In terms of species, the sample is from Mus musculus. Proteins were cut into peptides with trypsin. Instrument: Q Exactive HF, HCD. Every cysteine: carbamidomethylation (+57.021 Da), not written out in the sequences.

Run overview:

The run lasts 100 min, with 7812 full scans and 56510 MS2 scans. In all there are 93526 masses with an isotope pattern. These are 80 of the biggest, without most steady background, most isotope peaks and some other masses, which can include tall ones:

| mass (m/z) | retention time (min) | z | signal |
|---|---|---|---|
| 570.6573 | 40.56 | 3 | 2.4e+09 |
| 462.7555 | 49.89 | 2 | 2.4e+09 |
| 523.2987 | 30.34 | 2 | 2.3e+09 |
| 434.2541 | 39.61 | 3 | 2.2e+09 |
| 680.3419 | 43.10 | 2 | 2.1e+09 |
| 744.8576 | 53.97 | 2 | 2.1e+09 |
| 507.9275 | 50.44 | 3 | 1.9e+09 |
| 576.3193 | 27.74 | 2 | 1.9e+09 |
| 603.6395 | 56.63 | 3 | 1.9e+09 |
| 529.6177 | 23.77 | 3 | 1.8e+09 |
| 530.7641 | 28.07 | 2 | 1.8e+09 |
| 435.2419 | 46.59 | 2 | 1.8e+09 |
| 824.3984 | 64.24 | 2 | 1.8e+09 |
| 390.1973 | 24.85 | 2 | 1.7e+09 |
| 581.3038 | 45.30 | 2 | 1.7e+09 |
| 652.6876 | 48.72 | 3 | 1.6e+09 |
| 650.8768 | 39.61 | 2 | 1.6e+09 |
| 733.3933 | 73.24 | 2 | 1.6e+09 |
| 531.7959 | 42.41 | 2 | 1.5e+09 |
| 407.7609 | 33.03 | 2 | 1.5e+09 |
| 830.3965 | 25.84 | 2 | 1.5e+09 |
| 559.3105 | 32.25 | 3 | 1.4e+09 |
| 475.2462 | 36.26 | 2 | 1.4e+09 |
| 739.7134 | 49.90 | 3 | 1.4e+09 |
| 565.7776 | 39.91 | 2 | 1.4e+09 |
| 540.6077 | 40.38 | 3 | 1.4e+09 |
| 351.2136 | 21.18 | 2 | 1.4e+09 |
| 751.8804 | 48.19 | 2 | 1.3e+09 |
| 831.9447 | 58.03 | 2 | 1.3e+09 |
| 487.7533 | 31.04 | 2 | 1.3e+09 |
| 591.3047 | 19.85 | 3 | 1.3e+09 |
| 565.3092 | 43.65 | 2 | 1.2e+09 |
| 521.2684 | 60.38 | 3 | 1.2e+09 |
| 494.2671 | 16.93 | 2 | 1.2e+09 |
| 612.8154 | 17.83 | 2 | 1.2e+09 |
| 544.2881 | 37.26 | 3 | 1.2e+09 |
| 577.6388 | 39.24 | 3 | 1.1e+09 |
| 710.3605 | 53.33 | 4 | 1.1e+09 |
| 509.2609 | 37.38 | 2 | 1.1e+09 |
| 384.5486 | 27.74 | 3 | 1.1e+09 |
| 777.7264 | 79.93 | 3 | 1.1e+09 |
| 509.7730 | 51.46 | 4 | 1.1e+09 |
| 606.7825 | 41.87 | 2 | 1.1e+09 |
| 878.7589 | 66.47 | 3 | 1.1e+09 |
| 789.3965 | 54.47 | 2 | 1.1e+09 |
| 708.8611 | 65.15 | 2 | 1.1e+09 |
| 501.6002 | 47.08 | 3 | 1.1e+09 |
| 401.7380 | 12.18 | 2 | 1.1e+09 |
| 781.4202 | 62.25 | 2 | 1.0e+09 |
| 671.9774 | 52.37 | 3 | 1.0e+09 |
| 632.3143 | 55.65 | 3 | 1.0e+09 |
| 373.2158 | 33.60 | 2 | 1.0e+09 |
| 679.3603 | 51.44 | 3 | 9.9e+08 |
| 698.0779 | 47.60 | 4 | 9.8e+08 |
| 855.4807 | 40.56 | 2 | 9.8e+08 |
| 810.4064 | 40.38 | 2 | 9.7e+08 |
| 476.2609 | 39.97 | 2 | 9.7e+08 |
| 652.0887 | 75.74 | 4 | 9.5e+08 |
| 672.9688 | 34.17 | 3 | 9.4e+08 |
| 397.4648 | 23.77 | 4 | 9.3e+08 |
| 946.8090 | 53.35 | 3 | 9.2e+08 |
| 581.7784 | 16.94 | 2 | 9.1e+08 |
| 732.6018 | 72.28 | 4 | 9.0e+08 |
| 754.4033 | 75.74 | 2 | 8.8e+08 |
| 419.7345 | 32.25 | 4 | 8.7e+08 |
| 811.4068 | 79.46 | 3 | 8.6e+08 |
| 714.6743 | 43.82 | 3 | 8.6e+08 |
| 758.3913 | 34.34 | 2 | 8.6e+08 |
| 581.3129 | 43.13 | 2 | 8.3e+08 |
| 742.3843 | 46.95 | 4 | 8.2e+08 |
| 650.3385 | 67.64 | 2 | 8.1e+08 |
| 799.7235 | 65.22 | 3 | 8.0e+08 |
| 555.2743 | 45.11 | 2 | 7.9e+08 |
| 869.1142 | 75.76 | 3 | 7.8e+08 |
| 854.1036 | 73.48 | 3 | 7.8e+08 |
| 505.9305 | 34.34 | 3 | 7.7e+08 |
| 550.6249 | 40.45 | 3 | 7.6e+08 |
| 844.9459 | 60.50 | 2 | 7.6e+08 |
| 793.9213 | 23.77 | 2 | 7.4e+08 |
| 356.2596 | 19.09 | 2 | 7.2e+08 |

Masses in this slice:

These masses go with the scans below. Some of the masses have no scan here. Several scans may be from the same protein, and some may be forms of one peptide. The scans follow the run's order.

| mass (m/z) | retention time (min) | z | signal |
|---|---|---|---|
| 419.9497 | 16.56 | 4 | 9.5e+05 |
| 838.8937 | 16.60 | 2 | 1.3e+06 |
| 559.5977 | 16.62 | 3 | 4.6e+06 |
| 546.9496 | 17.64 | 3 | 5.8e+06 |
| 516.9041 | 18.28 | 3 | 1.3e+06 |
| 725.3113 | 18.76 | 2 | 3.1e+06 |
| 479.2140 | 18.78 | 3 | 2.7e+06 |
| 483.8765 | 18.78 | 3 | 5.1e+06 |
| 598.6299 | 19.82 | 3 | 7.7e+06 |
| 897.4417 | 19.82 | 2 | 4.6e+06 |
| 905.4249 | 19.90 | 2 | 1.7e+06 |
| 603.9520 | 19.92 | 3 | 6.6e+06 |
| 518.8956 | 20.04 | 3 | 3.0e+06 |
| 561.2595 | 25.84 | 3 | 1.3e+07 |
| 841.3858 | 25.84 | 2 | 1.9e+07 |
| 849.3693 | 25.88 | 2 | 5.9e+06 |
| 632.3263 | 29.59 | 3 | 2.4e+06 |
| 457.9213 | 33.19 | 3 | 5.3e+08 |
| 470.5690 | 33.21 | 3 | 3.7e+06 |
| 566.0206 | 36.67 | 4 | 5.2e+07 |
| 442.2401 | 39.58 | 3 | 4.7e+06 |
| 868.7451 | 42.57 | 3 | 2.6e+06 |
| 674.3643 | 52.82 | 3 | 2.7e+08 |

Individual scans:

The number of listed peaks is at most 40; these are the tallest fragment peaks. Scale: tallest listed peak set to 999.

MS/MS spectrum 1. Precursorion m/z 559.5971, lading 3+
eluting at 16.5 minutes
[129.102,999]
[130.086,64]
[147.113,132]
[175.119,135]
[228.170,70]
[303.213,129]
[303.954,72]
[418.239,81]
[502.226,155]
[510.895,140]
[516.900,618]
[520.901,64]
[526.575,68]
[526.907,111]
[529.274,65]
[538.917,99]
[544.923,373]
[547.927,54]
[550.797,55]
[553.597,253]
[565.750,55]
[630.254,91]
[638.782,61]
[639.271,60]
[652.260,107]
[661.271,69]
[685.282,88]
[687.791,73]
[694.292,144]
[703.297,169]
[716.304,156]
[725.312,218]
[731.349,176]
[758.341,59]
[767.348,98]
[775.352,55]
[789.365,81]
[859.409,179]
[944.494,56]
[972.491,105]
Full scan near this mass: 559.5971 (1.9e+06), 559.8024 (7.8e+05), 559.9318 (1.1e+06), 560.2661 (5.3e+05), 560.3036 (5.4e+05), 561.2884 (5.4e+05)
Plausible peptides:
#1 VKELTYQTEEDRK and a calcium ion in place of two protons (+37.947 Da), position not fixed by the fragments (90%)
Ion assignments: y1-H2O = 129.102 | precursor-H2O³⁺ = 553.597 | y11²⁺ = 725.312 | y11-H2O²⁺ = 716.304 | y1 = 147.113 | y2 = 303.213 | y12³⁺ 13C = 526.907 | y12²⁺ = 789.365 | y3 = 418.239 | b11²⁺ = 687.791 | b2 = 228.170 | y12³⁺ = 526.575 | y4-H2O = 529.274 | y1-NH3 = 130.086 | b9²⁺ = 565.750

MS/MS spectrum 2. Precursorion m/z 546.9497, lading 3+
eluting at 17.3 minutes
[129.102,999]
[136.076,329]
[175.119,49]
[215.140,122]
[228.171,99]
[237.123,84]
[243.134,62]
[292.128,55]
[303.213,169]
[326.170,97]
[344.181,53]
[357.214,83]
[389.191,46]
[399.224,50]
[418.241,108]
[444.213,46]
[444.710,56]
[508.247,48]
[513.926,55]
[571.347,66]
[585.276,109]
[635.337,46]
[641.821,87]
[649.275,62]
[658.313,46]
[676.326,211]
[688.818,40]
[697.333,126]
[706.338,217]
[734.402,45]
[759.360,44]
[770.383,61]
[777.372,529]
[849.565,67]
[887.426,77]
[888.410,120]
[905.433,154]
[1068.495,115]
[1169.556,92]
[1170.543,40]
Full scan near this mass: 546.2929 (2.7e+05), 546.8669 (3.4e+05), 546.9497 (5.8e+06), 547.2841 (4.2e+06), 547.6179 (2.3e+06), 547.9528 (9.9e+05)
Relative to scan 1, this peptide measures about 37.94 Da lighter. Shared peaks include scan 1's b2, y2 and y3. Moved by the same mass, divided by the ion's charge: scan 1's y11²⁺ to 706.338, y12²⁺ to 770.383, y12³⁺ to 513.926.
Plausible peptides:
#1 VKELTYQTEEDRK (99%)
Ion assignments: y1-H2O = 129.102 | y6 = 777.372 | imm(Y) = 136.076 | y11²⁺ = 706.338 | y5 = 676.326 | y2 = 303.213 | y7 = 905.433 | y11-H2O²⁺ = 697.333 | int LT = 215.140 | y7-NH3 = 888.410 | y8 = 1068.495 | y9²⁺ = 585.276 | y3 = 418.241 | b2 = 228.171 | int ELT-H2O = 326.170 | y9 = 1169.556 | y10²⁺ = 641.821 | b3 = 357.214 | y7-H2O = 887.426 | b5 = 571.347 | int EL = 243.134 | y12²⁺ = 770.383 | y7-NH3²⁺ = 444.710 | int YQ = 292.128 | y12³⁺ = 513.926 | int ELT = 344.181 | y6²⁺ = 389.191 | y5-H2O = 658.313 | y7-H2O²⁺ = 444.213 | b6 = 734.402 | y6-H2O = 759.360

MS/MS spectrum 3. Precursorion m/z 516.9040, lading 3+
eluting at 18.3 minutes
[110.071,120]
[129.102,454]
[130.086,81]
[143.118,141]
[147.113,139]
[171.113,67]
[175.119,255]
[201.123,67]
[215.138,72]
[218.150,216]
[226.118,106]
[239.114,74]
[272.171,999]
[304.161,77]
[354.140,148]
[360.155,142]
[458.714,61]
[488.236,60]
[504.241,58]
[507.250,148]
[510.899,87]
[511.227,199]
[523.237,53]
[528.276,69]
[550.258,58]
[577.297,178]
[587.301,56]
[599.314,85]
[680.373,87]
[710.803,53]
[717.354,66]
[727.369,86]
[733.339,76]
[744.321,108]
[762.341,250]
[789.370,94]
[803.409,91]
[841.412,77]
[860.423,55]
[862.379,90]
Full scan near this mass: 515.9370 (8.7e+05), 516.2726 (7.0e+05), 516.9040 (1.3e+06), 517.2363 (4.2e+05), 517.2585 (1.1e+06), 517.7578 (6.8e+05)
Plausible peptides:
#1 KIQHELEEAEER and a calcium ion in place of two protons (+37.947 Da), position not fixed by the fragments (45%)
#2 KLQHELEEAEER, carrying a calcium ion in place of two protons (+37.947 Da) at an undetermined site (45%)
Leucine and isoleucine cannot be told apart here.
Ion assignments, assuming the first: y1 = 175.119 | precursor-NH3³⁺ = 511.227 | imm(H) = 110.071 | y6-H2O = 744.321 | precursor-H2O³⁺ = 510.899 | y2 = 304.161 | b7²⁺ = 458.714 | y4 = 504.241 | b8²⁺ = 523.237 | y11²⁺ = 710.803

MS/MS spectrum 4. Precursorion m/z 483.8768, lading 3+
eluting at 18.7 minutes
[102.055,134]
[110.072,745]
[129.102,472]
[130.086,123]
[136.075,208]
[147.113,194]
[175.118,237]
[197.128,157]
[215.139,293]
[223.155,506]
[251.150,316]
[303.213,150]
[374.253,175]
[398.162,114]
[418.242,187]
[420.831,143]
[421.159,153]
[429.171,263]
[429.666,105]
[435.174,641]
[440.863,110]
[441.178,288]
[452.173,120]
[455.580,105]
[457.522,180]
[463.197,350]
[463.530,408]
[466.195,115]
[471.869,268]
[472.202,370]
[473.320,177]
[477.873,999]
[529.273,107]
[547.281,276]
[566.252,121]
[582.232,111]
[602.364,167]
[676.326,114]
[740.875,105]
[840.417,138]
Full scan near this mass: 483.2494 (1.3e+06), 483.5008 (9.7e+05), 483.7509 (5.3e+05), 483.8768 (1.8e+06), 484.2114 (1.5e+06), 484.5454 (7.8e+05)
Compared with scan 1, this peptide measures about 227.16 Da lighter. The peaks in common include that scan's y1, y2 and y3.
Plausible peptides:
#1 ELTYQTEEDRK + a calcium ion in place of two protons (+37.947 Da) (site open) (90%)
Ion assignments: precursor-H2O³⁺ = 477.873 | y1-H2O = 129.102 | y7²⁺ = 472.202 | y7-H2O²⁺ = 463.197 | a2 = 215.139 | y4 = 547.281 | imm(Y) = 136.075 | y1 = 147.113 | y3 = 418.242 | y2 = 303.213 | a1 = 102.055 | y1-NH3 = 130.086 | y10³⁺ = 440.863 | y4-H2O = 529.273

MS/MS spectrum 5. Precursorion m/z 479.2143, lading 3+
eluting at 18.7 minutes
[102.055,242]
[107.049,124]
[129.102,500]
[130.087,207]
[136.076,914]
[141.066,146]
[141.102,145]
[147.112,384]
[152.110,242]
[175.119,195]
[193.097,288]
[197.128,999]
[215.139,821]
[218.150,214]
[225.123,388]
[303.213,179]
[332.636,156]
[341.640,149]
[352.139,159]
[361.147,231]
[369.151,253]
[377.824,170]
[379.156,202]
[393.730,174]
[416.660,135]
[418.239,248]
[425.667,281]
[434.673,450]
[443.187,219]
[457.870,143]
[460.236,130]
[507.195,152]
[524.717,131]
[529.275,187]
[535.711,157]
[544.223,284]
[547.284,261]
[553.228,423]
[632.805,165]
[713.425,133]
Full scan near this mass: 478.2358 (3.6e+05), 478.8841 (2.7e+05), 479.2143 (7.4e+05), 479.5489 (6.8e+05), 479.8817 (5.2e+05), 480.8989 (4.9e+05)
Plausible peptides:
#1 ELTYQTEEDRK + an aluminium ion in place of three protons (+23.958 Da) (site open) (40%)
Ion assignments: imm(Y) = 136.076 | a2 = 215.139 | y1-H2O = 129.102 | b2-H2O = 225.123 | y1 = 147.112 | y4 = 547.284 | y3 = 418.239 | a1 = 102.055 | y2²⁺ = 152.110 | y1-NH3 = 130.087 | y4-H2O = 529.275 | y2 = 303.213 | y5-H2O²⁺ = 341.640

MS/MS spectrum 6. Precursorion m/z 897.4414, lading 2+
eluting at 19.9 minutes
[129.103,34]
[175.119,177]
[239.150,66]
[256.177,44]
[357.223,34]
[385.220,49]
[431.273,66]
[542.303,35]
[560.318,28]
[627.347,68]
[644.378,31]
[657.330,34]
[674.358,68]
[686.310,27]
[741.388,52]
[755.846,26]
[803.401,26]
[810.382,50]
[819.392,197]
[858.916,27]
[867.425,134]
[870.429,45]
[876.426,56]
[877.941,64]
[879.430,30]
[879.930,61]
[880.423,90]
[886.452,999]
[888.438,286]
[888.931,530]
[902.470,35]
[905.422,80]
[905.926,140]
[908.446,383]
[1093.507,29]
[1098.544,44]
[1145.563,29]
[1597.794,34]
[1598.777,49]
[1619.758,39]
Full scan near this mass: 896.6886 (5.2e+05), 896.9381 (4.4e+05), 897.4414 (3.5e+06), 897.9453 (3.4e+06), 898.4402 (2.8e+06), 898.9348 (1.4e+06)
Plausible peptides:
#1 VRELENEVENEQKR plus a sodium ion in place of a proton (+21.982 Da), site not determined (90%)
Ion assignments: precursor-NH3²⁺ = 888.931 | precursor-H2O²⁺ = 888.438 | y1 = 175.119 | y5 = 674.358 | b5 = 627.347 | b2-NH3 = 239.150 | y3 = 431.273 | b6 = 741.388 | b13²⁺ = 810.382 | b3 = 385.220 | b7 = 870.429 | b2 = 256.177 | b13 = 1619.758 | y4-H2O = 542.303 | a3 = 357.223 | y5-NH3 = 657.330 | y4 = 560.318

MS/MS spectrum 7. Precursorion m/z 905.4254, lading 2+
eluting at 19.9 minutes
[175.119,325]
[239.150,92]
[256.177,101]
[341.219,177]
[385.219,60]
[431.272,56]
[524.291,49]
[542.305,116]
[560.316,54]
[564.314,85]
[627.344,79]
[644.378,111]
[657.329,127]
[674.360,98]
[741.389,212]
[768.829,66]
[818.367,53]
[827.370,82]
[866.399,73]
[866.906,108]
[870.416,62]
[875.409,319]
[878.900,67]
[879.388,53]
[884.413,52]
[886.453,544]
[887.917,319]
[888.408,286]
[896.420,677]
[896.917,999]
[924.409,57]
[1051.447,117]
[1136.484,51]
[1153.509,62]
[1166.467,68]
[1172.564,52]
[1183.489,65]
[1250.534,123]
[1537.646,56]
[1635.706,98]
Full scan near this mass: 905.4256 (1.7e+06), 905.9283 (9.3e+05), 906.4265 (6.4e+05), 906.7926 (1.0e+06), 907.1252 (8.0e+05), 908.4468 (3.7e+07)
Against scan 6, the neutral mass is about 15.97 Da heavier. Shared peaks include that scan's b3, b5, b6, b7, y1, y3, y4 and y5. Shifted by that mass, divided by the ion's charge: that scan's b13 to 1635.706, b13²⁺ to 818.367.
Plausible peptides:
#1 VRELENEVENEQKR with a calcium ion in place of two protons (+37.947 Da) (unlocalised) (90%)
Ion assignments: precursor-NH3²⁺ = 896.917 | precursor-H2O²⁺ = 896.420 | y1 = 175.119 | b6 = 741.389 | y5-NH3 = 657.329 | b10 = 1250.534 | y8-H2O = 1051.447 | y4-H2O = 542.305 | b2 = 256.177 | y5 = 674.360 | b13 = 1635.706 | b2-NH3 = 239.150 | b5 = 627.344 | y9-NH3 = 1166.467 | y12-H2O²⁺ = 768.829 | y9 = 1183.489 | b7 = 870.416 | b3 = 385.219 | y12-NH3 = 1537.646 | y3 = 431.272 | y4 = 560.316 | b13²⁺ = 818.367 | b9 = 1136.484

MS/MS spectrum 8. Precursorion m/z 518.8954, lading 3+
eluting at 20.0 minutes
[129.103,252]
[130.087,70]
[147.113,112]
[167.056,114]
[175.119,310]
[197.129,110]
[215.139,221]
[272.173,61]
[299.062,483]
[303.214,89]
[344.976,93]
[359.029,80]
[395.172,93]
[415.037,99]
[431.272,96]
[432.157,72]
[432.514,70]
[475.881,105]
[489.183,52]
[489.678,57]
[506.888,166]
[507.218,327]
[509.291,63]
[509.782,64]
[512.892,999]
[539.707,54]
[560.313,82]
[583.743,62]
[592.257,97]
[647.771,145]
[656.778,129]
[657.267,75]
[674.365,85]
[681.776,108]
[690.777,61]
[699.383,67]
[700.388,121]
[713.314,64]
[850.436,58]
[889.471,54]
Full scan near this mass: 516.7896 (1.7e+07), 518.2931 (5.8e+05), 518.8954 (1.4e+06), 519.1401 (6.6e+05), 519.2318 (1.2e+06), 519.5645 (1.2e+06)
Against scan 7, the neutral mass is about 255.17 Da lighter. The peaks in common include that scan's y1, y3, y4 and y5. Moved by the same mass, divided by the ion's charge: that scan's b13²⁺ to 690.777 (b11²⁺ here).
Plausible peptides:
#1 ELENEVENEQKR and a calcium ion in place of two protons (+37.947 Da), position not fixed by the fragments (90%)
Ion assignments: precursor-H2O³⁺ = 512.892 | y1 = 175.119 | a2 = 215.139 | y10-H2O²⁺ = 647.771 | y10²⁺ = 656.778 | b11-H2O²⁺ = 681.776 | y11³⁺ = 475.881 | y9²⁺ = 592.257 | y3 = 431.272 | y9³⁺ = 395.172 | y2 = 303.214 | y5 = 674.365 | y4 = 560.313 | y11²⁺ = 713.314 | y9-NH3²⁺ = 583.743 | b11²⁺ = 690.777

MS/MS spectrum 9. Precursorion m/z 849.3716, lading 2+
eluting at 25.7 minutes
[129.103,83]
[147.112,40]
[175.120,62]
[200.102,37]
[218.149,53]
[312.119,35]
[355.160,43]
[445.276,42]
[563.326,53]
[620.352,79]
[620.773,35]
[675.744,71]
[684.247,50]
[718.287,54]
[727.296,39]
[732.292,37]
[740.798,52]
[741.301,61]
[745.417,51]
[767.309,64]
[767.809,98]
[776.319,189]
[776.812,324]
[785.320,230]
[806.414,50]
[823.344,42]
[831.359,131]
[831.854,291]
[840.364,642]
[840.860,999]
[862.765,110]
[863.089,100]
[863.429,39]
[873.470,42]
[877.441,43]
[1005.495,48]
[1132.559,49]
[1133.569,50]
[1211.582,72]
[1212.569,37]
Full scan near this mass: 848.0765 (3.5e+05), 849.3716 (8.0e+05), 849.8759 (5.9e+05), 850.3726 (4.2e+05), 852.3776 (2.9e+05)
Plausible peptides:
#1 QAEEAEEQSNVNLAK with a potassium ion in place of a proton (+37.956 Da) (unlocalised) (75%)
Ion assignments: precursor-NH3²⁺ = 840.860 | precursor-H2O²⁺ = 840.364 | y1-H2O = 129.103 | y13-NH3²⁺ = 741.301 | y2 = 218.149 | y7 = 745.417 | y4 = 445.276 | y8 = 873.470 | y1 = 147.112 | b2 = 200.102 | y11²⁺ = 620.773 | b3-NH3 = 312.119

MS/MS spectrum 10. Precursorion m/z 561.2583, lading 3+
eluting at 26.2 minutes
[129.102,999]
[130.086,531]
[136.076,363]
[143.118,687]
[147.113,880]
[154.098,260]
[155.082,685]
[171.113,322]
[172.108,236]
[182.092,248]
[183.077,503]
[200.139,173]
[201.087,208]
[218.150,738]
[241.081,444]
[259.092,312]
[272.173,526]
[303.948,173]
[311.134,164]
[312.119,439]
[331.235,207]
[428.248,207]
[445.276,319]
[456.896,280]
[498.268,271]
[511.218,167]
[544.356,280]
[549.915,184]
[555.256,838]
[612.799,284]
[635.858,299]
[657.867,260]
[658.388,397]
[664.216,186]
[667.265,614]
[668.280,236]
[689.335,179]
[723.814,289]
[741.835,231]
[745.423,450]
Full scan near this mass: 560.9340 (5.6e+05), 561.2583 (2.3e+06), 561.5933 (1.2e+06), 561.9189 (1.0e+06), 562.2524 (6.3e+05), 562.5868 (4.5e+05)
Plausible peptides:
#1 QAEEAEEQSNVNLAK plus a sodium ion in place of a proton (+21.982 Da), site not determined (90%)
Ion assignments: y1-H2O = 129.102 | y1 = 147.113 | precursor-H2O³⁺ = 555.256 | y2 = 218.150 | y1-NH3 = 130.086 | b2-NH3 = 183.077 | y7 = 745.423 | int EE-H2O = 241.081 | b3-NH3 = 312.119 | y6 = 658.388 | y4 = 445.276 | int EE = 259.092 | y11²⁺ = 612.799 | y5 = 544.356 | b2-H2O = 182.092 | a2 = 172.108 | y13²⁺ = 741.835 | int AE = 201.087 | y3 = 331.235 | y4-NH3 = 428.248 | y2-H2O = 200.139 | b5-H2O = 511.218 | b3-H2O = 311.134

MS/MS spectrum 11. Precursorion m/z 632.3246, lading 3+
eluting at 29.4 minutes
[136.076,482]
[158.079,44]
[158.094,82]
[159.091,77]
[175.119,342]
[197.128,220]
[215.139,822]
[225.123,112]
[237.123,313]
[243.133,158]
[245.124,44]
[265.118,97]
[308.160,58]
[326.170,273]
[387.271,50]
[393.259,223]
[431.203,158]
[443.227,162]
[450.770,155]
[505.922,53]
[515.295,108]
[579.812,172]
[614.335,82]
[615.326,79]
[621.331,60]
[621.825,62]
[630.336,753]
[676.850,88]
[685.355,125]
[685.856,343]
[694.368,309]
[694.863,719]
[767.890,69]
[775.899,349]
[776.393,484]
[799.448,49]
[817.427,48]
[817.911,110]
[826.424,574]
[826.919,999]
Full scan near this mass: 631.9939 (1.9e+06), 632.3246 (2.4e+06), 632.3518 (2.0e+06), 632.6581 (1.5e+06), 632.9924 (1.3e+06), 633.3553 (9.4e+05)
Plausible peptides:
#1 ELTYQTEEDRKNVLR as its M+1 isotope (75%)
#2 ELTYQ(+0.98)TEEDRKNVLR (15%)
The 1 Da shift has two readings: isotope or deamidation.
Ion assignments, assuming the first: y13²⁺ 13C = 826.919 | a2 = 215.139 | y10²⁺ = 630.336 | y13²⁺ = 826.424 | imm(Y) = 136.076 | y12²⁺ = 775.899 | y11-NH3²⁺ = 685.856 | y1 = 175.119 | int TY-CO = 237.123 | y11²⁺ = 694.368 | b3-H2O = 326.170 | y6²⁺ = 393.259 | y9²⁺ = 579.812 | b2 = 243.133 | y7²⁺ = 450.770 | b2-H2O = 225.123 | y13-NH3²⁺ = 817.911 | y8²⁺ = 515.295 | int TY = 265.118 | y1-NH3 = 158.094 | y10-NH3²⁺ = 621.825 | y10-H2O²⁺ = 621.331 | y3 = 387.271

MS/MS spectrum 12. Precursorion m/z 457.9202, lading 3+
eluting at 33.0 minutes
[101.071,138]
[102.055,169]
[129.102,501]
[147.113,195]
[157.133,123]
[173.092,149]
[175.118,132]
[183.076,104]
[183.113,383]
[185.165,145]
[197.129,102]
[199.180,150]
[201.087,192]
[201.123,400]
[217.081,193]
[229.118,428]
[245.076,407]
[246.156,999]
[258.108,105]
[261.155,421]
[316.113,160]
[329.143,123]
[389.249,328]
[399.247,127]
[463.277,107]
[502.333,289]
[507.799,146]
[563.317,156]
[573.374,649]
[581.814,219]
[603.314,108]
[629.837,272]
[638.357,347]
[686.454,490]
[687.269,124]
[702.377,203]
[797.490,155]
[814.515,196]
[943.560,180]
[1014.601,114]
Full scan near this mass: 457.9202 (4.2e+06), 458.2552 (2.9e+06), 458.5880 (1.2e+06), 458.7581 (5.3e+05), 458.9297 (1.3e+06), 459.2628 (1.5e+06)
Plausible peptides:
#1 LDEAEQLALKGGK (50%)
#2 LDEAEQIALKGGK (50%)
Leucine and isoleucine cannot be told apart here.
Ion assignments, assuming the first: y6 = 573.374 | y1-H2O = 129.102 | y7 = 686.454 | b2 = 229.118 | y3 = 261.155 | int DE = 245.076 | a2 = 201.123 | y4 = 389.249 | y5 = 502.333 | y12²⁺ = 629.837 | y8 = 814.515 | y1 = 147.113 | int DE-CO = 217.081 | int EA = 201.087 | y9 = 943.560 | imm(E) = 102.055 | int DEA = 316.113 | y11-H2O²⁺ = 563.317 | y8-NH3 = 797.490 | int EA-CO = 173.092 | y10²⁺ = 507.799 | imm(Q) = 101.071 | y8-NH3²⁺ = 399.247 | int AEQ = 329.143 | y10 = 1014.601 | y9-H2O²⁺ = 463.277 | int EQ = 258.108 | int EA-H2O = 183.076

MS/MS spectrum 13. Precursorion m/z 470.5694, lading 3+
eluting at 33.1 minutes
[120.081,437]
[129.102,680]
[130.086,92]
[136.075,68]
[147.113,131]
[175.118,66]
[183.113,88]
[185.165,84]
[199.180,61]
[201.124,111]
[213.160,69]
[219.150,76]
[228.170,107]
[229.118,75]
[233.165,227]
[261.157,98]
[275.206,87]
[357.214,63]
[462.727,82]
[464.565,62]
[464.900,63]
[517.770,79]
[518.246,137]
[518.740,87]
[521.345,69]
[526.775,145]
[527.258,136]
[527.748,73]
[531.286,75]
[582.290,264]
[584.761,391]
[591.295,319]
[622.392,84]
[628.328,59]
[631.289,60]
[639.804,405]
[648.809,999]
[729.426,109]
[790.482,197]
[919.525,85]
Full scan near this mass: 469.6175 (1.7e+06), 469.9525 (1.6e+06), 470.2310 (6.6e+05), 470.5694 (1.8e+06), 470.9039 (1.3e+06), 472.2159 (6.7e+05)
Plausible peptides:
#1 LDEAEQLALKGGK and a calcium ion in place of two protons (+37.947 Da), position not fixed by the fragments (20%)
#2 LDEAEQIALKGGK plus a calcium ion in place of two protons (+37.947 Da), site not determined (20%)
Leucine and isoleucine cannot be told apart here.
Ion assignments, assuming the first: y12²⁺ = 648.809 | y1-H2O = 129.102 | y12-H2O²⁺ = 639.804 | y11²⁺ = 591.295 | y11-H2O²⁺ = 582.290 | y10²⁺ = 526.775 | y1 = 147.113 | a2 = 201.124 | y3 = 261.157 | y1-NH3 = 130.086 | y10-H2O²⁺ = 517.770 | b2 = 229.118 | precursor-H2O³⁺ 13C = 464.900 | precursor-H2O³⁺ = 464.565

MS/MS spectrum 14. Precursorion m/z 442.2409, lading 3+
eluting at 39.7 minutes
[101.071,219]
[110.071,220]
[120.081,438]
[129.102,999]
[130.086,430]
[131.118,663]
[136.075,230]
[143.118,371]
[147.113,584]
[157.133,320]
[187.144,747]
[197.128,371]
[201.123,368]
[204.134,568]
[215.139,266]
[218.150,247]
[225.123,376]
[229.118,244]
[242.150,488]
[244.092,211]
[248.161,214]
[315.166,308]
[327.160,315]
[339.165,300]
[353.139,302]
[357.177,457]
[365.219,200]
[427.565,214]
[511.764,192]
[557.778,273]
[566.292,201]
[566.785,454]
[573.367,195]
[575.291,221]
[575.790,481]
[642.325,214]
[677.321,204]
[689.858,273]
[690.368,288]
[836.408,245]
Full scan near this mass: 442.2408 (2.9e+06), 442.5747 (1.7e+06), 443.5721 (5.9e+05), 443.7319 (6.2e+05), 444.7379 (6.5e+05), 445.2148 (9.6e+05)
Plausible peptides:
#1 LQDLVDKLQTK with an aluminium ion in place of three protons (+23.958 Da) (unlocalised) (40%)
Ion assignments: y1-H2O = 129.102 | y1 = 147.113 | b2 = 242.150 | y1-NH3 = 130.086 | b2-NH3 = 225.123 | a3 = 353.139 | b7 = 836.408 | imm(Q) = 101.071 | y2 = 248.161

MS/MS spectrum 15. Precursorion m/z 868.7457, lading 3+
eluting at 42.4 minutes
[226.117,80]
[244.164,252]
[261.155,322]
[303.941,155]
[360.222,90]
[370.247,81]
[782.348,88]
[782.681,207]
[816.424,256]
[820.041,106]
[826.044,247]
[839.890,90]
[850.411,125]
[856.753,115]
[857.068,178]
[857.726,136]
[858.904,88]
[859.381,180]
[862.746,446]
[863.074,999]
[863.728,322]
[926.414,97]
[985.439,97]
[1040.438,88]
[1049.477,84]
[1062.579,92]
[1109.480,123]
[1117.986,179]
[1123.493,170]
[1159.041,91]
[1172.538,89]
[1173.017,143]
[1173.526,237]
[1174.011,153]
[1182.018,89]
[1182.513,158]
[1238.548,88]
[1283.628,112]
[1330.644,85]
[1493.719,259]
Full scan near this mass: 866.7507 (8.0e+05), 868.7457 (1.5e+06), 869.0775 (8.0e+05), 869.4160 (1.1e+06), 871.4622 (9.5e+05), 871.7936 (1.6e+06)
Plausible peptides: unassigned

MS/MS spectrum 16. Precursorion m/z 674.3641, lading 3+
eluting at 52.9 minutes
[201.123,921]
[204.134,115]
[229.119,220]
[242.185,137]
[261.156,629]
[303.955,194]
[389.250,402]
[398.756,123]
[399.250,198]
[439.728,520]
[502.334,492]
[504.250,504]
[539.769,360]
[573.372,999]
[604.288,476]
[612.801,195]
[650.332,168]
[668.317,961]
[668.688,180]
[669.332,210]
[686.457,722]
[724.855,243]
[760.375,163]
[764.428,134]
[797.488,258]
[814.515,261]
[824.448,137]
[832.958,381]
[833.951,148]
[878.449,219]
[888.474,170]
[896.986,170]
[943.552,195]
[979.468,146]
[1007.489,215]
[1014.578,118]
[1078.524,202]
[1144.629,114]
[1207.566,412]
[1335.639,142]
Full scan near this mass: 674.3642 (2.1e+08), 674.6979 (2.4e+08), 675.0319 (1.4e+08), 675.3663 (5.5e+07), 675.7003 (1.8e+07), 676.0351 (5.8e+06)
Plausible peptides:
#1 DLQHRLDEAEQLALKGGK (50%)
#2 DLQHRLDEAEQIALKGGK (50%)
Leucine and isoleucine cannot be told apart here.
Ion assignments, assuming the first: y6 = 573.372 | b11²⁺ = 668.317 | a2 = 201.123 | y7 = 686.457 | y3 = 261.156 | b7²⁺ = 439.728 | b8²⁺ = 504.250 | y5 = 502.334 | b10²⁺ = 604.288 | b10 = 1207.566 | y4 = 389.250 | y15²⁺ = 832.958 | b9²⁺ = 539.769 | y8 = 814.515 | y8-NH3 = 797.488 | b12²⁺ = 724.855 | b2 = 229.119 | b7 = 878.449 | b8 = 1007.489 | b9 = 1078.524 | y8-NH3²⁺ = 399.250 | y9 = 943.552 | precursor-NH3³⁺ = 668.688 | y16²⁺ = 896.986 | y16-NH3²⁺ = 888.474 | b5 = 650.332 | b13²⁺ = 760.375 | b11 = 1335.639 | int LK = 242.185 | y15-NH3²⁺ = 824.448 | y14²⁺ = 764.428 | y2 = 204.134

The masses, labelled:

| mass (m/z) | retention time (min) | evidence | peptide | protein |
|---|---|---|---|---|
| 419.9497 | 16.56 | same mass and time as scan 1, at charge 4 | VKELTYQTEEDRK and a calcium ion in place of two protons (+37.947 Da), position not fixed by the fragments | Myh4 (or a close relative) |
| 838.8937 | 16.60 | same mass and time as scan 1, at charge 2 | VKELTYQTEEDRK with a calcium ion in place of two protons (+37.947 Da) (unlocalised) | Myh4 (or a close relative) |
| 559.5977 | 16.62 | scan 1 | VKELTYQTEEDRK plus a calcium ion in place of two protons (+37.947 Da), site not determined | Myh4 (or a close relative) |
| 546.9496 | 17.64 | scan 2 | VKELTYQTEEDRK | Myh4 (or a close relative) |
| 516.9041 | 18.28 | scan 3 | KIQHELEEAEER with a calcium ion in place of two protons (+37.947 Da); the site is not settled (I or L uncertain) | Myh4 (or a close relative) |
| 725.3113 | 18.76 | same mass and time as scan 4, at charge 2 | ELTYQTEEDRK with a calcium ion in place of two protons (+37.947 Da) (unlocalised) | Myh4 (or a close relative) |
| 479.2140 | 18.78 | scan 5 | ELTYQTEEDRK plus an aluminium ion in place of three protons (+23.958 Da), site not determined (only a guess) | Myh4 (or a close relative), if the peptide is right |
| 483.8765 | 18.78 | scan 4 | ELTYQTEEDRK, carrying a calcium ion in place of two protons (+37.947 Da) at an undetermined site | Myh4 (or a close relative) |
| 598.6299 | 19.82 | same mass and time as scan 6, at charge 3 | VRELENEVENEQKR, carrying a sodium ion in place of a proton (+21.982 Da) at an undetermined site | Myh4 |
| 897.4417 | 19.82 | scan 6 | VRELENEVENEQKR + a sodium ion in place of a proton (+21.982 Da) (site open) | Myh4 |
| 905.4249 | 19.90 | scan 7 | VRELENEVENEQKR + a calcium ion in place of two protons (+37.947 Da) (site open) | Myh4 |
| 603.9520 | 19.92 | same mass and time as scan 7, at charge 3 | VRELENEVENEQKR plus a calcium ion in place of two protons (+37.947 Da), site not determined | Myh4 |
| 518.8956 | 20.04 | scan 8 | ELENEVENEQKR with a calcium ion in place of two protons (+37.947 Da); the site is not settled | Myh4 |
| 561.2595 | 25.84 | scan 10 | QAEEAEEQSNVNLAK plus a sodium ion in place of a proton (+21.982 Da), site not determined | Myh4 (or a close relative) |
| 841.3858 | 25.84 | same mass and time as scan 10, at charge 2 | QAEEAEEQSNVNLAK, carrying a sodium ion in place of a proton (+21.982 Da) at an undetermined site | Myh4 (or a close relative) |
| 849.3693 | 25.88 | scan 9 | QAEEAEEQSNVNLAK, carrying a potassium ion in place of a proton (+37.956 Da) at an undetermined site (uncertain) | Myh4 (or a close relative), if the peptide is right |
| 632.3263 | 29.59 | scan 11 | ELTYQTEEDRKNVLR as its M+1 isotope (uncertain) | Myh4 (or a close relative) |
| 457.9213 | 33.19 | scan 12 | LDEAEQLALKGGK (I or L uncertain) | Myh4 (or a close relative) |
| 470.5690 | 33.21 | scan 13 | LDEAEQLALKGGK, carrying a calcium ion in place of two protons (+37.947 Da) at an undetermined site (only a guess) | Myh4 (or a close relative), if the peptide is right |
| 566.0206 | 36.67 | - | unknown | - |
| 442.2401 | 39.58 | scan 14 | LQDLVDKLQTK and an aluminium ion in place of three protons (+23.958 Da), position not fixed by the fragments (only a guess) | Myh4, if the peptide is right |
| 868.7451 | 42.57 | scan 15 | unknown | - |
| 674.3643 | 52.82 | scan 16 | DLQHRLDEAEQLALKGGK (I or L uncertain) | Myh4 (or a close relative) |

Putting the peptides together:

- Scans 1, 2, 3, 4, 6, 7, 8, 10, 11, 12 and 16: 9 peptides of Myosin-4 (Myh4, Q5SX39). These scans cover residues 1796-1813, 1823-1836, 1851-1867, 1885-1899 and 1902-1913 of its 1939 residues. 7 of the peptides could also come from a close relative. Scans 5, 9, 13 and 14 may belong here too.